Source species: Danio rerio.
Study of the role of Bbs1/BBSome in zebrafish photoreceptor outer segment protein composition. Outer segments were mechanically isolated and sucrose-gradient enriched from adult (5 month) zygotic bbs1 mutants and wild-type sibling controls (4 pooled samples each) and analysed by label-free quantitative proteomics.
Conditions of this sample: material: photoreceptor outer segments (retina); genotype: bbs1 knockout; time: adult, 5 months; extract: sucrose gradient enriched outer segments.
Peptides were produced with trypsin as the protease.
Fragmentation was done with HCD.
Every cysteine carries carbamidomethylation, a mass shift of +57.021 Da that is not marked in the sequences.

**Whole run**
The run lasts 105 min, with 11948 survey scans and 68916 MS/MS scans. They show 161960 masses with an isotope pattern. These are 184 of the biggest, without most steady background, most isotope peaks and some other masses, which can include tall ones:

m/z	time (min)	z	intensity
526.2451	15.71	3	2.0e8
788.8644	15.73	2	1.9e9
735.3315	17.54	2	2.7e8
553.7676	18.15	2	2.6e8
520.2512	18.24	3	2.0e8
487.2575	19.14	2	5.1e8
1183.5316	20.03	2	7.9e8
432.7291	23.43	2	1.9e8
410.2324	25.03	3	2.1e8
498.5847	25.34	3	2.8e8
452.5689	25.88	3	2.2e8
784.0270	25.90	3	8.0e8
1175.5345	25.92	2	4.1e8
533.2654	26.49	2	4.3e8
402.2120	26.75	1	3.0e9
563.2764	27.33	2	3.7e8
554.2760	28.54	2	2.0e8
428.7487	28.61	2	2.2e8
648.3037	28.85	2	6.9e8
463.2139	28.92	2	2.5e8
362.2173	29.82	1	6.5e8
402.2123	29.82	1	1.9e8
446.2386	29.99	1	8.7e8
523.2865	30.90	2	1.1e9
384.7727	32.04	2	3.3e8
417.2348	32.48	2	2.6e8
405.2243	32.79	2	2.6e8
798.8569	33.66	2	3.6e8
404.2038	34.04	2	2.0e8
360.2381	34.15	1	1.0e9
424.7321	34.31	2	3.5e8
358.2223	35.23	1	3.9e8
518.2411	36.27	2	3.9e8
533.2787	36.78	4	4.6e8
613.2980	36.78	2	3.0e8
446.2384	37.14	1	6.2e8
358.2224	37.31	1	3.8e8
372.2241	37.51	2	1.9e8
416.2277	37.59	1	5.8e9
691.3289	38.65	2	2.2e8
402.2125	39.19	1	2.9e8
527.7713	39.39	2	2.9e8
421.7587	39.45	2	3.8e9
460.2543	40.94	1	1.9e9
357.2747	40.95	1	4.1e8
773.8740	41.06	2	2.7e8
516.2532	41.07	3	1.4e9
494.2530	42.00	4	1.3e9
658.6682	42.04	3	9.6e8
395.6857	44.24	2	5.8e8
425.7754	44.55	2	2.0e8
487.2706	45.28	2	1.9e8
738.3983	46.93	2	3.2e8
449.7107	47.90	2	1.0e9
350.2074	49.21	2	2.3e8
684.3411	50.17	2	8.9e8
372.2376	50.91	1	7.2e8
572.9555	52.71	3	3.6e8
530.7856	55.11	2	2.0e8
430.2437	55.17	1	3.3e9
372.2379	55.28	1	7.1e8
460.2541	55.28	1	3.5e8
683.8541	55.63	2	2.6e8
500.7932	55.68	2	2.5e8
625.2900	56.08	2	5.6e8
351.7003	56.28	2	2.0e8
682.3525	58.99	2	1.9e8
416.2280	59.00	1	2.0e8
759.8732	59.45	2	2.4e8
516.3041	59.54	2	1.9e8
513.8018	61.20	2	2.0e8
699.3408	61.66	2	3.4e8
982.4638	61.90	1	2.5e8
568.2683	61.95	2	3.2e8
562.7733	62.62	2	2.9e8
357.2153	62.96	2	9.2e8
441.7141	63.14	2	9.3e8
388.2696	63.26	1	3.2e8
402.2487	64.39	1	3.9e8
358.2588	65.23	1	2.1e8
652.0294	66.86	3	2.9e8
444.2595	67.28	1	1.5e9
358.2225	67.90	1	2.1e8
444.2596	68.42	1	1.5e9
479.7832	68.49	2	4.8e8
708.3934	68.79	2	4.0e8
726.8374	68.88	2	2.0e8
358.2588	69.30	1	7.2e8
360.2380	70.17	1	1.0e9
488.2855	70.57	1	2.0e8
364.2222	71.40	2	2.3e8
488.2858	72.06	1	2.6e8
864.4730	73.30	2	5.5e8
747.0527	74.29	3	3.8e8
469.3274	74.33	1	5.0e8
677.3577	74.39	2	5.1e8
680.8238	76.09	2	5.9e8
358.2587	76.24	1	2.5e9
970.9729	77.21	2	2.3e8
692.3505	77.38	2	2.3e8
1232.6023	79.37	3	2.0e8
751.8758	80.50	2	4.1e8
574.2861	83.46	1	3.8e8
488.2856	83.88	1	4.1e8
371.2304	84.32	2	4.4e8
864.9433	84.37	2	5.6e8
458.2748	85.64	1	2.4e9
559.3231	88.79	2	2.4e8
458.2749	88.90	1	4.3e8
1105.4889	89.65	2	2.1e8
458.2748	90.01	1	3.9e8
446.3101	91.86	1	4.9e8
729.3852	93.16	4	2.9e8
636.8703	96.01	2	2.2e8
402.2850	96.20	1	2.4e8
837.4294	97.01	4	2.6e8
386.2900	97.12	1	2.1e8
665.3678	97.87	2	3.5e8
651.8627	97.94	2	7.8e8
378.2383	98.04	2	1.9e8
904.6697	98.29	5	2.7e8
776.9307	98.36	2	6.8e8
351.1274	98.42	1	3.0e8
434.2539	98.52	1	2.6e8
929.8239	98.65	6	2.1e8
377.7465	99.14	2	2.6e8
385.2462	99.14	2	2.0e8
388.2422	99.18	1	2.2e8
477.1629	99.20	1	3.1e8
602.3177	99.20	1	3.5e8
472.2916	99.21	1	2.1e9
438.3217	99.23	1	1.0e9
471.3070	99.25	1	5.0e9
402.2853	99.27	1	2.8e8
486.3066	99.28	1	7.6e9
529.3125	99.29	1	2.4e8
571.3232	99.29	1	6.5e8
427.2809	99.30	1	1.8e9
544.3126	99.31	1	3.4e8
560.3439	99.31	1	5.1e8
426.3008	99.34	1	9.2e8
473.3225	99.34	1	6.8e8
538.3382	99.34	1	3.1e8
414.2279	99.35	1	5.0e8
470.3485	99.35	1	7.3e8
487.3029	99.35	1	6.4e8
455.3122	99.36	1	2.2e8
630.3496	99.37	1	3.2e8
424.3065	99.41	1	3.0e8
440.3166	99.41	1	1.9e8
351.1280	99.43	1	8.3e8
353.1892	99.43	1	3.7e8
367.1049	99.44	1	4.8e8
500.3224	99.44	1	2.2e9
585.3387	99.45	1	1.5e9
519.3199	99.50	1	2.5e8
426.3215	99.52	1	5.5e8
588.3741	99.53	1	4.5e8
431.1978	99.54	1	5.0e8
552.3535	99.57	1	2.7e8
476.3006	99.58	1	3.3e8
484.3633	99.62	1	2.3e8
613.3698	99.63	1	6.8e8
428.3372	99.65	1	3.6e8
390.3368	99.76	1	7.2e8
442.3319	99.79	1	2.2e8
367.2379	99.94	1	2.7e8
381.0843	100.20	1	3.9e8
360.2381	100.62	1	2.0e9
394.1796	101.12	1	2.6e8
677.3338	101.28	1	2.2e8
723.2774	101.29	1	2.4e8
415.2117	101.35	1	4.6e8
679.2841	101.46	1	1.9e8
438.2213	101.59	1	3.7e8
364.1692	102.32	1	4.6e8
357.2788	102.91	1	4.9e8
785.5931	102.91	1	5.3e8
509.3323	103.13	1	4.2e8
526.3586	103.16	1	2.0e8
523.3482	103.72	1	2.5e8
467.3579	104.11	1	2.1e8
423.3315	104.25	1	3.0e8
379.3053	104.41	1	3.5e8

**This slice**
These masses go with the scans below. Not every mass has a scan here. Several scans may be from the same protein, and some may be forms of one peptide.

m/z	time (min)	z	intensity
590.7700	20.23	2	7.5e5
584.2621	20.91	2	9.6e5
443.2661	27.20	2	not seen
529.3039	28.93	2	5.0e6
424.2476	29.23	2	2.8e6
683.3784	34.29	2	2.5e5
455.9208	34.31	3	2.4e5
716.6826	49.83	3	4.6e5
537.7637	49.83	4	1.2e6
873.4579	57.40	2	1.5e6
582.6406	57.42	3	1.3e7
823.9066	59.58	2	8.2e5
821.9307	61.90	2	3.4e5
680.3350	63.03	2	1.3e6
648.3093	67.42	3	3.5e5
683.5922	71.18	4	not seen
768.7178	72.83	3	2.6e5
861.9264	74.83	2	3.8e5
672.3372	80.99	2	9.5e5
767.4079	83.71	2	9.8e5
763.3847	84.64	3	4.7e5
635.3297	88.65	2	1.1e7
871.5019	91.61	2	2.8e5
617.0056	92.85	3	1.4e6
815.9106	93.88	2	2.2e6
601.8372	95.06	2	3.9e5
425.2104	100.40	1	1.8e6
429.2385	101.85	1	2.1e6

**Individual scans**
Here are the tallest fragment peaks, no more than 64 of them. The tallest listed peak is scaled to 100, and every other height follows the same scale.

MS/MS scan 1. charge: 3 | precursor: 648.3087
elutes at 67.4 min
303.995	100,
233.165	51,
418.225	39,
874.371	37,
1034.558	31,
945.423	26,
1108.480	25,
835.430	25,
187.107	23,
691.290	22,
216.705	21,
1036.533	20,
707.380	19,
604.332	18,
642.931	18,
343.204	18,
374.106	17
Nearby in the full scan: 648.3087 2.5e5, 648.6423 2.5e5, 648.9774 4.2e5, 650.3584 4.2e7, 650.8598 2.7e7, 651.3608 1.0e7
Shortlist:
* PRPGEVAQYAGTFDCFK - 0.90
Protein: Mitochondrial carnitine/acylcarnitine carrier protein (slc25a20, Q6P5K6)
Peak labels:
* 418.225 = b8++
* 874.371 = y7
* 945.423 = y8
* 1108.480 = y9
* 835.430 = b8
* 707.380 = b7

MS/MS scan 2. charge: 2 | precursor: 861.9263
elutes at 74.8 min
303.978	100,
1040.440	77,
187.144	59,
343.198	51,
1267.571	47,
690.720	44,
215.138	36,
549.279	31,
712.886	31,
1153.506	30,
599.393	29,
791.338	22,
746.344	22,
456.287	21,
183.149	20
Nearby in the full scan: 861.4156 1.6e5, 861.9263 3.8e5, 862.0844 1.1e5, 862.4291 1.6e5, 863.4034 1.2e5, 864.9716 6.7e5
Shortlist:
* TIQINIIDDEEYEK - 0.90
Protein: Sodium calcium exchanger 1h (slc8a1a, Q32SG8)
Peak labels:
* 1040.440 = y8
* 187.144 = a2
* 343.198 = b3
* 1267.571 = y10
* 215.138 = b2
* 1153.506 = y9
* 746.344 = y12-NH3++
* 456.287 = b4

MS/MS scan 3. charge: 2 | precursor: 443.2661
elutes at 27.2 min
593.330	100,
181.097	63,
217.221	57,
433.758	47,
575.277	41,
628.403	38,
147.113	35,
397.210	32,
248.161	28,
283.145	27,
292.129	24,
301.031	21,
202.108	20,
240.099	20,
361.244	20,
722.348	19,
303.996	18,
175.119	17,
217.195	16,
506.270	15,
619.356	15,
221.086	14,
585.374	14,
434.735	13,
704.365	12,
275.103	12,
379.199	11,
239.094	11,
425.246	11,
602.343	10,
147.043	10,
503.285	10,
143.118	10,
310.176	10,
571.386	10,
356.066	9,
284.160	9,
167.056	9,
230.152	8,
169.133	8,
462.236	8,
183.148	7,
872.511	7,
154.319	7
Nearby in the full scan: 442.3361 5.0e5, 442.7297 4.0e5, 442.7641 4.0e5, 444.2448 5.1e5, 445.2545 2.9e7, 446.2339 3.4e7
Shortlist: no reliable match

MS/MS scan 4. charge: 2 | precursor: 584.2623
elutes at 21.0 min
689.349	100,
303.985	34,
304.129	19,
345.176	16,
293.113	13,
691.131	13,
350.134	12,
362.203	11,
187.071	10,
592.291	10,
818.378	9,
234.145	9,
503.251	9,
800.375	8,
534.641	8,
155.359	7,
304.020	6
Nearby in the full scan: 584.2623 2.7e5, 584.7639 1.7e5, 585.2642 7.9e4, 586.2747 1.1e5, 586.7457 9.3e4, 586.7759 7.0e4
Shortlist:
* EGYEPTEGASK - 0.99
Protein: Cytochrome c oxidase assembly factor 6 (coa6, B8A5J2)
Peak labels:
* 689.349 = y7
* 345.176 = y7++
* 293.113 = internal YE
* 350.134 = b3
* 362.203 = y4
* 187.071 = b2
* 592.291 = y6
* 818.378 = y8
* 234.145 = y2
* 800.375 = y8-H2O

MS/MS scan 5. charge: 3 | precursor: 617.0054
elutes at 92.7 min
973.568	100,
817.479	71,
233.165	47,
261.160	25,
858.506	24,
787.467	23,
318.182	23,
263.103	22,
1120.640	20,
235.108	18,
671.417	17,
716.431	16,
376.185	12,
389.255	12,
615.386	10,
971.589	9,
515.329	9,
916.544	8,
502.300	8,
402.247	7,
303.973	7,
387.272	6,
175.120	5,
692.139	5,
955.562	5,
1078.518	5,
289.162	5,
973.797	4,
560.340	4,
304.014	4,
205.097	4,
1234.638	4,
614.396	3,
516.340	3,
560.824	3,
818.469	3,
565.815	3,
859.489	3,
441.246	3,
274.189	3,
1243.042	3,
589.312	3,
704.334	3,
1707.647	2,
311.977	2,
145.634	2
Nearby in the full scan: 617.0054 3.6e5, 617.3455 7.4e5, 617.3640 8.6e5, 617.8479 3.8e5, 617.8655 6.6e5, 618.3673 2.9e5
Shortlist:
* EQVLHDLENVGVILGGR via the M+1 peak - 0.90
Protein: Prominin-1-A (prom1a, Q9W735)
Peak labels:
* 671.417 = y7
* 515.329 = y5
* 402.247 = y4
* 175.120 = y1
* 1078.518 = b9
* 289.162 = y3
* 614.396 = y6
* 589.312 = b5-H2O
* 704.334 = b6-H2O

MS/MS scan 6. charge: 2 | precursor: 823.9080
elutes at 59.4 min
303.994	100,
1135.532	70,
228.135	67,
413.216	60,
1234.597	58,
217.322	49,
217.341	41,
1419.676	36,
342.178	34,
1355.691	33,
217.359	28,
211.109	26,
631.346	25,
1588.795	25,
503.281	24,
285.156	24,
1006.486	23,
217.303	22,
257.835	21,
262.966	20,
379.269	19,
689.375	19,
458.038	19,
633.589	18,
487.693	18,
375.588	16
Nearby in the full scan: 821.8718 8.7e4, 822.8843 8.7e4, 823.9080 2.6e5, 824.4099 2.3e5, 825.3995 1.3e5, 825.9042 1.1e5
Shortlist:
* VQNAVEEM[Oxidation]VQNLEK - 0.99
Protein: Protein FAM136A (fam136a, Q6PBU0)
Peak labels:
* 1135.532 = y9
* 228.135 = b2
* 413.216 = b4
* 1234.597 = y10
* 1419.676 = y12
* 342.178 = b3
* 1355.691 = y12-CH4SO
* 211.109 = b2-NH3
* 631.346 = y5
* 503.281 = y4
* 285.156 = internal NAV
* 1006.486 = y8

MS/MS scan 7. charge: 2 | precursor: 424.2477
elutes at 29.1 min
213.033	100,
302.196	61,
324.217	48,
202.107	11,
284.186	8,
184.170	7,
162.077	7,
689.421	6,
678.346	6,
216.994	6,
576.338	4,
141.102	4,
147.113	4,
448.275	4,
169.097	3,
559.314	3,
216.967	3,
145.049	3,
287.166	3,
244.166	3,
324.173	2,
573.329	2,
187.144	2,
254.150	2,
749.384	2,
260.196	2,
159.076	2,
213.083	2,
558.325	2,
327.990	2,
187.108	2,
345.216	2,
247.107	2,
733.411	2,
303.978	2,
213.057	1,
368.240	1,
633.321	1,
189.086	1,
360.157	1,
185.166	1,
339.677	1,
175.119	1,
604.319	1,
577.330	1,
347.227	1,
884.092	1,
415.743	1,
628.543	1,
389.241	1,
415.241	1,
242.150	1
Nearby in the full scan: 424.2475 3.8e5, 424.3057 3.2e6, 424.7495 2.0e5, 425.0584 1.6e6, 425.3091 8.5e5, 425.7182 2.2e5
Shortlist:
* GTLQTSLK - 0.90
Protein: Prominin-1-A (prom1a, Q9W735)
Peak labels:
* 689.421 = y6
* 576.338 = y5
* 147.113 = y1
* 448.275 = y4
* 559.314 = y5-NH3
* 244.166 = a3
* 254.150 = b3-H2O
* 260.196 = y2
* 159.076 = b2
* 558.325 = y5-H2O
* 345.216 = y6++
* 347.227 = y3
* 415.241 = prec-H2O++

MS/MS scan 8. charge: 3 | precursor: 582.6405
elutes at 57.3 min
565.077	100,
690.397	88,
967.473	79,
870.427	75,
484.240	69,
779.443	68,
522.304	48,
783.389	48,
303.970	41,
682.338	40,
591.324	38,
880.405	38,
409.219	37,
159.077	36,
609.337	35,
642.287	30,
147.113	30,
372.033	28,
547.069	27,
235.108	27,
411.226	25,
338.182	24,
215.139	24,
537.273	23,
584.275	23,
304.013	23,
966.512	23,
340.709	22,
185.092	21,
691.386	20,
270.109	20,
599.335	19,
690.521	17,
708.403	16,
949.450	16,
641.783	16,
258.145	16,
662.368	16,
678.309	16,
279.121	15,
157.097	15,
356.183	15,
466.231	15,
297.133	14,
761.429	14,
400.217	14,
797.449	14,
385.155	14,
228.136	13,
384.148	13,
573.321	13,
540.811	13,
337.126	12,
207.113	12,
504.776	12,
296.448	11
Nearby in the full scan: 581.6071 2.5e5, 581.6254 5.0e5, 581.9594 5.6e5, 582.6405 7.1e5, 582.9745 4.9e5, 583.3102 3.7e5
Shortlist:
* SIHALSVAPSTVGDYTK - 0.99
Protein: MICOS complex subunit MIC13 (micos13, Q1LUK1)
Peak labels:
* 690.397 = b7-H2O
* 967.473 = y9
* 870.427 = y8
* 484.240 = y9++
* 779.443 = b8
* 522.304 = b5
* 783.389 = y7
* 682.338 = y6
* 591.324 = b6-H2O
* 409.219 = b4
* 609.337 = b6
* 147.113 = y1
* 411.226 = y3
* 338.182 = b3
* 185.092 = internal PS
* 708.403 = b7
* 258.145 = internal SVA
* 157.097 = internal VG
* 761.429 = b8-H2O
* 573.321 = b12-H2O++

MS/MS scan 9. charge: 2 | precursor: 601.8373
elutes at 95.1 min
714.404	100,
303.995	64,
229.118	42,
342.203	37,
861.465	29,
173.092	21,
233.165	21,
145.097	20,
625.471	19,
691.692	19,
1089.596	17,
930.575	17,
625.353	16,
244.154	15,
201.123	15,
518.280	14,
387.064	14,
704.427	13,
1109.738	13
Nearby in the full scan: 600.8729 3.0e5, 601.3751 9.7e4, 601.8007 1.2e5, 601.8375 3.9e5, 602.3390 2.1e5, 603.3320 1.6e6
Shortlist:
* LDLFPVELEK - 0.99
Protein: Neurabin-2 (ppp1r9ba, A0AC58J1U2)
Peak labels:
* 714.404 = y6
* 229.118 = b2
* 342.203 = b3
* 861.465 = y7
* 1089.596 = y9
* 201.123 = a2
* 518.280 = y4

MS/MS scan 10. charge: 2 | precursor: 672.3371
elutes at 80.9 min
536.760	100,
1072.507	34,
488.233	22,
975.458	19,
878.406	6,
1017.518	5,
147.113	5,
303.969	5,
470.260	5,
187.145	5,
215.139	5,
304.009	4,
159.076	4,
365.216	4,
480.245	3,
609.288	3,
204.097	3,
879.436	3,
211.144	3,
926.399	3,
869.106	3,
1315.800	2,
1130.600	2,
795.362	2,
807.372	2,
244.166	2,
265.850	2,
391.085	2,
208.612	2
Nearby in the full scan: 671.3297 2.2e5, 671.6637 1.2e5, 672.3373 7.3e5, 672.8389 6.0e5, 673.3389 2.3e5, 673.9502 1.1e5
Shortlist:
* SAIPPAVDEWMK - 0.99
Protein: MICOS complex subunit MIC13 (micos13, Q1LUK1)
Peak labels:
* 536.760 = y9++
* 1072.507 = y9
* 488.233 = y8++
* 975.458 = y8
* 878.406 = y7
* 147.113 = y1
* 159.076 = b2
* 365.216 = internal PPAV
* 480.245 = internal PPAVD
* 609.288 = internal PPAVDE
* 211.144 = internal IP
* 807.372 = y6
* 244.166 = a3

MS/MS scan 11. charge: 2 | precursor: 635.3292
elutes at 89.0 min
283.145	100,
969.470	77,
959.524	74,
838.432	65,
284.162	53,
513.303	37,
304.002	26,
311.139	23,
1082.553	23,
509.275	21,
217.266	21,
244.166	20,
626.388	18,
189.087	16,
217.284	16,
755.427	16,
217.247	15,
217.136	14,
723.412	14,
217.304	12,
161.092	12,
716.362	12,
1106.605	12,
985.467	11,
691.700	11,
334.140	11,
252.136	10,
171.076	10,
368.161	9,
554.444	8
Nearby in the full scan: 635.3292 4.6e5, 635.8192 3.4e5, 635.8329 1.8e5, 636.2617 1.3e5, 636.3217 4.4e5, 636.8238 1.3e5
Shortlist:
* YFGFELPATPK - 0.99
Protein: MICOS complex subunit MIC13 (micos13, Q1LUK1)
Peak labels:
* 283.145 = a2
* 959.524 = y9
* 513.303 = y5
* 311.139 = b2
* 244.166 = y2
* 626.388 = y6
* 755.427 = y7
* 334.140 = internal GFE
* 368.161 = b3

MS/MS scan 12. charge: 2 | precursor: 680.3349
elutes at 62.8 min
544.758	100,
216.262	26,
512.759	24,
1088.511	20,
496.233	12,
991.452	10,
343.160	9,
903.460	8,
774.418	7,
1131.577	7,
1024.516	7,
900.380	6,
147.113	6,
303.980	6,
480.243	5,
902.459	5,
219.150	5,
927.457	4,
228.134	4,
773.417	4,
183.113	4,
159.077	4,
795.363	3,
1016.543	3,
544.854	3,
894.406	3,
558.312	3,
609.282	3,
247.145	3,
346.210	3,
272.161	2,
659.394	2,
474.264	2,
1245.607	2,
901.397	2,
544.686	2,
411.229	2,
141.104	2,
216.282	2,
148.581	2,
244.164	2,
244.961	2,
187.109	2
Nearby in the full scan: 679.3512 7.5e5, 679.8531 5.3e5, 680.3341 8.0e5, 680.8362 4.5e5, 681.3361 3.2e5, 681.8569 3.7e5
Compared with scan 10, the neutral mass is about 16.00 Da heavier. Recurring here: that scan's b2 and y1. Shifted by that mass, divided by the ion's charge: that scan's y7 to 894.406, y8 to 991.452, y8++ to 496.233, y9 to 1088.511, y9++ to 544.758.
Shortlist:
* SAIPPAVDEWM[Oxidation]K - 0.90
Protein: MICOS complex subunit MIC13 (micos13, Q1LUK1)
Peak labels:
* 544.758 = y9++
* 512.759 = y9-CH4SO++
* 1088.511 = y9
* 496.233 = y8++
* 991.452 = y8
* 1024.516 = y9-CH4SO
* 147.113 = y1
* 480.243 = internal PPAVD
* 927.457 = y8-CH4SO
* 159.077 = b2
* 894.406 = y7
* 272.161 = b3
* 244.164 = a3
Probably mixed in: LNDLEDALQQAK (2+), giving b2 228.134, b3 343.160, y3 346.210, y7 773.417, y8 902.459

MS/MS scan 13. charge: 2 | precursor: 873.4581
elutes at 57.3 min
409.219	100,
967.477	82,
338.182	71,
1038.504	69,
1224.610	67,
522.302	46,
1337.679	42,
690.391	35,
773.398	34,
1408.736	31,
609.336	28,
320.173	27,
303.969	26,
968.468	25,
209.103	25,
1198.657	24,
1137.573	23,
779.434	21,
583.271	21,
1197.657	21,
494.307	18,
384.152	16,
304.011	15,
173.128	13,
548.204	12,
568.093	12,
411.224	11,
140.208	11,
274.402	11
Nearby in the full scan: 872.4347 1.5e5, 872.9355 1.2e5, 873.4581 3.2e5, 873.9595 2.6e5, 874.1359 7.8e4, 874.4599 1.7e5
Same neutral mass as scan 8, at another charge and at about the same time. The peaks in common include that scan's b3, b4, b5, b6, b8, y3 and y9.
Shortlist:
* SIHALSVAPSTVGDYTK - 0.99
Protein: MICOS complex subunit MIC13 (micos13, Q1LUK1)
Peak labels:
* 409.219 = b4
* 967.477 = y9
* 338.182 = b3
* 1038.504 = y10
* 1224.610 = y12
* 522.302 = b5
* 1337.679 = y13
* 690.391 = b7-H2O
* 773.398 = y15++
* 1408.736 = y14
* 609.336 = b6
* 320.173 = b3-H2O
* 209.103 = internal HA
* 1137.573 = y11
* 779.434 = b8
* 583.271 = y5
* 494.307 = a5
* 173.128 = a2
* 411.224 = y3

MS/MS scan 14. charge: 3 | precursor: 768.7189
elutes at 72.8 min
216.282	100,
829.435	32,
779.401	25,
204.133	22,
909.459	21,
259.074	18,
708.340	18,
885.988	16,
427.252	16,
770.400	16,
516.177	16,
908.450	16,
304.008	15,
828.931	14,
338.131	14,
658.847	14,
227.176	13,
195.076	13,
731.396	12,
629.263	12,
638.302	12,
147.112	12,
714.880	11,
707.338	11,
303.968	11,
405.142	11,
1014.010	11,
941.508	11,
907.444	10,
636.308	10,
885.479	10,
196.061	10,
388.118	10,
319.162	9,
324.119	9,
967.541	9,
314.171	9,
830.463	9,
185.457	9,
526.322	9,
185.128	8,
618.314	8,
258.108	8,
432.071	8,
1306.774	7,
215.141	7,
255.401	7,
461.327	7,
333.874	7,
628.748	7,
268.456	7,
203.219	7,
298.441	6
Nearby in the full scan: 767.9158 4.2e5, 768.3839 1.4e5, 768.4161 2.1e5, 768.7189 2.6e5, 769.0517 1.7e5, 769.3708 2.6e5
Shortlist:
* EM[Oxidation]EQLVELANYHVLSQQQK via the M+1 peak - 0.99
Protein: Sodium calcium exchanger 1h (slc8a1a, Q32SG8)
Peak labels:
* 829.435 = y14++ 13C
* 779.401 = y13++
* 259.074 = b2-H2O
* 885.988 = y15++ 13C
* 770.400 = y13-H2O++
* 516.177 = b4-H2O
* 828.931 = y14++
* 731.396 = y6
* 629.263 = b5-H2O
* 147.112 = y1
* 714.880 = y12++
* 405.142 = internal M[Oxidation]EQ
* 1014.010 = y17++
* 885.479 = y15++
* 388.118 = b3-H2O
* 967.541 = y8
* 314.171 = internal ELA
* 830.463 = y7
* 618.314 = y5

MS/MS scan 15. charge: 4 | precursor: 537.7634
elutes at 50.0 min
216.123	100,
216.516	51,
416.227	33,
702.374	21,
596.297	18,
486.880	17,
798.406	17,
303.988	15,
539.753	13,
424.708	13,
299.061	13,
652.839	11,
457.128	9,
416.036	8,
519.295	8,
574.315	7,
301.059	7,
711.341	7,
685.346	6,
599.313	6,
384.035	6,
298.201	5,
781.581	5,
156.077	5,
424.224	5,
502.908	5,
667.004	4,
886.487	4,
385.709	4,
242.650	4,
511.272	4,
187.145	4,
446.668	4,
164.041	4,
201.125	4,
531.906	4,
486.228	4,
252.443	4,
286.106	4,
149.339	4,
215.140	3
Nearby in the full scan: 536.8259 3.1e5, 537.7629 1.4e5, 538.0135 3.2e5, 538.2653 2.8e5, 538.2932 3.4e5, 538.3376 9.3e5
Shortlist:
* LDGSEDQVLITEHGDLGHGR - 0.90
Protein: F-actin-capping protein subunit alpha (capza1a, Q7ZUR4)
Peak labels:
* 702.374 = y13++
* 596.297 = y11++
* 539.753 = y10++
* 424.708 = y8++
* 652.839 = y12++
* 511.272 = y14+++
* 201.125 = a2
Probably mixed in: EREAIQAIQAEVQK (3+), giving b4 486.228, y5 574.315, b5 599.313, b7 798.406

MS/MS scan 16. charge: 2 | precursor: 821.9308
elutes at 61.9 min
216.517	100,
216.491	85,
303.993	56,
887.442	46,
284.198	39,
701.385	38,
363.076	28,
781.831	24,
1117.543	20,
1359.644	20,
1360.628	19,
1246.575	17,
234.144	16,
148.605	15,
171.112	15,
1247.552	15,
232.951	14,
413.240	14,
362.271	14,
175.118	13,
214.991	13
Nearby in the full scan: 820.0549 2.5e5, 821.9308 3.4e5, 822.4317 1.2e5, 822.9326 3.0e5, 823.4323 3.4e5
Shortlist:
* GIIIETEGEPELQSK - 0.99
Protein: Sodium calcium exchanger 1h (slc8a1a, Q32SG8)
Peak labels:
* 887.442 = y8
* 284.198 = b3
* 701.385 = y6
* 1117.543 = y10
* 1359.644 = y12
* 1246.575 = y11
* 234.144 = y2
* 171.112 = b2

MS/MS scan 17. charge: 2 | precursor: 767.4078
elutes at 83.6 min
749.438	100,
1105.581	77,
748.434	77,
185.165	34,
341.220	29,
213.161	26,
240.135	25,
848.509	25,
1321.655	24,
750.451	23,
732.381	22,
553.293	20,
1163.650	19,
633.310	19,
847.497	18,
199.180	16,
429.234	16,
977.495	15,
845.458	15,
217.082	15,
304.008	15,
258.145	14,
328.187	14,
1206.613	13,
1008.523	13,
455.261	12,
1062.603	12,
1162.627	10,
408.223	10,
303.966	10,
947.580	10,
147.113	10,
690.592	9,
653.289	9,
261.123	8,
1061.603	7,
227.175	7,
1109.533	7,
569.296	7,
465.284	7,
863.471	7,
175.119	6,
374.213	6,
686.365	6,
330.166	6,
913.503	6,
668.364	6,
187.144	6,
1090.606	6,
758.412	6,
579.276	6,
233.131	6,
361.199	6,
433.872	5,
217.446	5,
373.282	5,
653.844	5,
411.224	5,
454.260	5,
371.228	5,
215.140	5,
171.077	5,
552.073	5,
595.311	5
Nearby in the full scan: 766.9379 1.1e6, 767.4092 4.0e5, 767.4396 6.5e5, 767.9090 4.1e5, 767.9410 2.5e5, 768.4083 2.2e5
Shortlist:
* VLDTPYLVNSAWR - 0.99
Protein: Prominin-1-A (prom1a, Q9W735)
Peak labels:
* 1105.581 = y9
* 185.165 = a2
* 213.161 = b2
* 1321.655 = y11
* 732.381 = y6
* 553.293 = y9++
* 633.310 = y5
* 429.234 = b4
* 845.458 = y7
* 328.187 = b3
* 1206.613 = y10
* 1008.523 = y8
* 175.119 = y1
* 330.166 = internal LDT
* 361.199 = y2
* 411.224 = b4-H2O
* 595.311 = y10-NH3++
Probably mixed in: GSLLTDVVPPVNPPK (2+), giving y1 147.113, b3 258.145, y3 341.220, b4 371.228, y4 455.261, y7 748.434, y10 1061.603

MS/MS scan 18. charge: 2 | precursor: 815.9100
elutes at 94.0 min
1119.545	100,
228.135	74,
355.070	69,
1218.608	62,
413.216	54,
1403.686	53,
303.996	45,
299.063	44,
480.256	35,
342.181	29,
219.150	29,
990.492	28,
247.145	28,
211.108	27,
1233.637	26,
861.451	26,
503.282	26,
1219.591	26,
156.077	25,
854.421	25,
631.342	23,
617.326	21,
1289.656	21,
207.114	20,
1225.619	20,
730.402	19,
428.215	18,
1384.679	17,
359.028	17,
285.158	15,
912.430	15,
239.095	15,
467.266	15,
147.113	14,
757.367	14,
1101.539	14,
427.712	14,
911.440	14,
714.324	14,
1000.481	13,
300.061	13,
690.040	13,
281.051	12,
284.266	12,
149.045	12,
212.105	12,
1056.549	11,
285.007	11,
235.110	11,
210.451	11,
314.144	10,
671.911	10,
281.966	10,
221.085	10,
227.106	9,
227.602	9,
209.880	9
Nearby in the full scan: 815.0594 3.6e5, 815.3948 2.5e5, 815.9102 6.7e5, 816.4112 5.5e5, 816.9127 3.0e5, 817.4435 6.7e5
Relative to scan 6, this peptide measures about 16.00 Da lighter. Shared peaks include that scan's b2, b3, b4, y4 and y5. Moved by the same mass: that scan's y8 to 990.492, y9 to 1119.545, y10 to 1218.608, y12 to 1403.686.
Shortlist:
* VQNAVEEMVQNLEK - 0.99
Protein: Protein FAM136A (fam136a, Q6PBU0)
Peak labels:
* 1119.545 = y9
* 228.135 = b2
* 1218.608 = y10
* 413.216 = b4
* 1403.686 = y12
* 342.181 = b3
* 990.492 = y8
* 211.108 = b2-NH3
* 861.451 = y7
* 503.282 = y4
* 631.342 = y5
* 1289.656 = y11
* 730.402 = y6
* 285.158 = internal NAV
* 147.113 = y1
* 757.367 = y13-H2O++
* 1101.539 = y9-H2O
* 1000.481 = b9

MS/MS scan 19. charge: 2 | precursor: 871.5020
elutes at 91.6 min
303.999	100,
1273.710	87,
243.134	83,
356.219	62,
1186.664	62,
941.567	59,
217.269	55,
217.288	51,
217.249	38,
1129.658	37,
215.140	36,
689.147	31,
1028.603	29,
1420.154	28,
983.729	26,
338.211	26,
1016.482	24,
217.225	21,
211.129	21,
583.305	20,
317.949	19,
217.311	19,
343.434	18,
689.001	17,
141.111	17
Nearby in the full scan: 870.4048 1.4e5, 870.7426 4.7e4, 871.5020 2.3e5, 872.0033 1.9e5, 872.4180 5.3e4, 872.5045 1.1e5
Shortlist:
* ELLLSGTSPTAEALVLK - 0.90
Protein: Double-stranded RNA-binding protein Staufen homolog 2 (stau2, Q7ZW47)
Peak labels:
* 1273.710 = y13
* 243.134 = b2
* 356.219 = b3
* 1186.664 = y12
* 941.567 = y9
* 1129.658 = y11
* 215.140 = a2
* 1028.603 = y10
* 338.211 = b3-H2O

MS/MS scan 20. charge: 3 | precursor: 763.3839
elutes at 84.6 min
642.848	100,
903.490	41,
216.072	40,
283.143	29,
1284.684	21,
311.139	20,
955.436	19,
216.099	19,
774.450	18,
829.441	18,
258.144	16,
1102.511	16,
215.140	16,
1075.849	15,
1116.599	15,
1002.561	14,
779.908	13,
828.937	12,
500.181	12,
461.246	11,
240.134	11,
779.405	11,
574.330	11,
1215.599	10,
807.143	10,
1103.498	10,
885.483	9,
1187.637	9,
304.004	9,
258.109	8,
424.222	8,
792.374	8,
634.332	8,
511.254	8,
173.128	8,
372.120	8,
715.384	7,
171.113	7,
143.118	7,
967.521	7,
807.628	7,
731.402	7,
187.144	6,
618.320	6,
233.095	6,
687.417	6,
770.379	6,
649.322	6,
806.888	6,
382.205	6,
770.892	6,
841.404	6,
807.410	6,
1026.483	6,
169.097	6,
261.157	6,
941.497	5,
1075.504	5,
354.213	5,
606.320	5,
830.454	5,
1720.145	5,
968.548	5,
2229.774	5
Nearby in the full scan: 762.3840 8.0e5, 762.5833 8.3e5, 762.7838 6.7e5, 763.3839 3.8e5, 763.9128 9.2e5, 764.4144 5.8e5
Shortlist:
* EMEQLVELANYHVLSQQQK via the M+1 peak - 0.90
Protein: Sodium calcium exchanger 1h (slc8a1a, Q32SG8)
Peak labels:
* 955.436 = b8-NH3
* 829.441 = y14++ 13C
* 258.144 = y2-NH3
* 779.908 = y13++ 13C
* 828.937 = y14++
* 500.181 = b4-H2O
* 779.405 = y13++
* 885.483 = y15++
* 372.120 = b3-H2O
* 967.521 = y8
* 731.402 = y6
* 618.320 = y5
* 233.095 = a2
* 770.892 = y13-NH3++
* 1026.483 = b9-NH3

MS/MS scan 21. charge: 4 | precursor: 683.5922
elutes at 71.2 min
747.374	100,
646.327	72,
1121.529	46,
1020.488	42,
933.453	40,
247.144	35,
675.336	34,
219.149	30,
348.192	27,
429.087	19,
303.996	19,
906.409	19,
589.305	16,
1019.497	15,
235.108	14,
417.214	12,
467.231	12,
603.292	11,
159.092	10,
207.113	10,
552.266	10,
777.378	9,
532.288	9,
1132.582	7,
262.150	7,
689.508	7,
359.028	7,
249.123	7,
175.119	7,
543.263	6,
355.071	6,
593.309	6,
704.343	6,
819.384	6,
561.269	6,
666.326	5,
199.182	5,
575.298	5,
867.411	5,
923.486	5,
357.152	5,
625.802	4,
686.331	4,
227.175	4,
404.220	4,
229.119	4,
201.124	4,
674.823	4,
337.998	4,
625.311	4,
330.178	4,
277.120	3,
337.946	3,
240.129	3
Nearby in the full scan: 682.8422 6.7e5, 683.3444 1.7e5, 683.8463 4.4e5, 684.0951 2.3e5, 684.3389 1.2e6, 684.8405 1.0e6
Shortlist: not identified
Part of the spectrum fits: VFTSWTGGGAAASR (2+), giving y1 175.119, b2 247.144, y2 262.150, b3 348.192, y6 532.288, y7 589.305, y8 646.327, y9 747.374, y10 933.453, y11 1020.488, y12 1121.529

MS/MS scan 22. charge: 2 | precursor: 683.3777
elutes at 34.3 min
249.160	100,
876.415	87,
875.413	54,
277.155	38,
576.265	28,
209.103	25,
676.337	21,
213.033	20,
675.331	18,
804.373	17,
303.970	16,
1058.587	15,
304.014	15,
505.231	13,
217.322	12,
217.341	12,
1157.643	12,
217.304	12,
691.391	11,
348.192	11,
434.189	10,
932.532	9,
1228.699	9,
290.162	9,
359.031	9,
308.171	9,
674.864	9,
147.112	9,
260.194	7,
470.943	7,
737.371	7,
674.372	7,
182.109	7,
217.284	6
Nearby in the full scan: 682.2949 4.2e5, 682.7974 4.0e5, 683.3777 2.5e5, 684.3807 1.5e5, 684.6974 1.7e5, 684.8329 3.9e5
Shortlist:
* HAVTQAEIQQLK - 0.99
Protein: Neurabin-2 (ppp1r9ba, A0AC58J1U2)
Peak labels:
* 209.103 = b2
* 1058.587 = y9
* 1157.643 = y10
* 1228.699 = y11
* 290.162 = b3-H2O
* 308.171 = b3
* 674.864 = prec-NH3++
* 147.112 = y1
* 260.194 = y2
* 737.371 = b7
* 674.372 = prec-H2O++

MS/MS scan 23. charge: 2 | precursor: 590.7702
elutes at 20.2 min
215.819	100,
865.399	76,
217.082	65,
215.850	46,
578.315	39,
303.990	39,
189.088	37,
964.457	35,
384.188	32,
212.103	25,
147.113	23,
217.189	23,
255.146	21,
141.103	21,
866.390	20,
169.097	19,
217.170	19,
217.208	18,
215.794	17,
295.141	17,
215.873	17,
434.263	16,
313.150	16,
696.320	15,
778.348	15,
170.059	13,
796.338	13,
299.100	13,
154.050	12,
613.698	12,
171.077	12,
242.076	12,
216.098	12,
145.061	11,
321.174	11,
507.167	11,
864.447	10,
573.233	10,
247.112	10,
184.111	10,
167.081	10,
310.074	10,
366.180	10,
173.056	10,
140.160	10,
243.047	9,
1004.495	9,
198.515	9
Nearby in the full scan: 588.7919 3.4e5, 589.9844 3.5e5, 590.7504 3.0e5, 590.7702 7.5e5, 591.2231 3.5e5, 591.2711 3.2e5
Shortlist:
* SEVSDNDISSK - 0.99
Protein: Sodium calcium exchanger 1h (slc8a1a, Q32SG8)
Peak labels:
* 865.399 = y8
* 217.082 = b2
* 189.088 = a2
* 964.457 = y9
* 147.113 = y1
* 434.263 = y4
* 778.348 = y7
* 321.174 = y3

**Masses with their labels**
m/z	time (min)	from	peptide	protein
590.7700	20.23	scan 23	SEVSDNDISSK	slc8a1a
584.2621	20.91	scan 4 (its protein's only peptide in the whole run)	EGYEPTEGASK	coa6 (rests on one peptide)
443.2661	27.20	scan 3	unknown	-
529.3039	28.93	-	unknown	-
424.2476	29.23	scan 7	GTLQTSLK	prom1a
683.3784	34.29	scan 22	HAVTQAEIQQLK	ppp1r9ba
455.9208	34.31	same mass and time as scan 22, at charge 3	HAVTQAEIQQLK	ppp1r9ba
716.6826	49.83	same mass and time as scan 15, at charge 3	LDGSEDQVLITEHGDLGHGR	capza1a
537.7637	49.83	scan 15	LDGSEDQVLITEHGDLGHGR	capza1a
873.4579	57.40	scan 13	SIHALSVAPSTVGDYTK	micos13
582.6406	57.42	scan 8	SIHALSVAPSTVGDYTK	micos13
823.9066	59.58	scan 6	VQNAVEEM[Oxidation]VQNLEK	fam136a
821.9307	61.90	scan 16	GIIIETEGEPELQSK	slc8a1a
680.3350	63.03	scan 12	SAIPPAVDEWM[Oxidation]K	micos13
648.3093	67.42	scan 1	PRPGEVAQYAGTFDCFK	slc25a20
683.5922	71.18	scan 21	unknown	-
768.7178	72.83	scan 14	EM[Oxidation]EQLVELANYHVLSQQQK via the M+1 peak	slc8a1a
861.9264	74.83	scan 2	TIQINIIDDEEYEK	slc8a1a
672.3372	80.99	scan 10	SAIPPAVDEWMK	micos13
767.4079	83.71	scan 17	VLDTPYLVNSAWR	prom1a
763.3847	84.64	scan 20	EMEQLVELANYHVLSQQQK via the M+1 peak	slc8a1a
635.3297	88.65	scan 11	YFGFELPATPK	micos13
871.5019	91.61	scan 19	ELLLSGTSPTAEALVLK	stau2
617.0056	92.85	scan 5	EQVLHDLENVGVILGGR via the M+1 peak	prom1a
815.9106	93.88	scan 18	VQNAVEEMVQNLEK	fam136a
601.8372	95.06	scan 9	LDLFPVELEK	ppp1r9ba
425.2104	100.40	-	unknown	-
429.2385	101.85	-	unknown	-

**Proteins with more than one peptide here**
- Scans 2, 14, 16, 20 and 23: 4 peptides of Sodium calcium exchanger 1h (slc8a1a, Q32SG8). These scans cover residues 277-291, 344-362, 401-411 and 608-621 of its 974 residues.
- Scans 5, 7 and 17: 3 peptides of Prominin-1-A (prom1a, Q9W735). These scans cover residues 220-236, 523-535 and 661-668 of its 826 residues.
- Scans 8, 10, 11, 12 and 13: 3 peptides of MICOS complex subunit MIC13 (micos13, Q1LUK1). These scans cover residues 46-68 and 84-100 of its 111 residues.
- Scans 9 and 22: 2 peptides of Neurabin-2 (ppp1r9ba, A0AC58J1U2). These scans cover residues 481-490 and 664-675 of its 803 residues.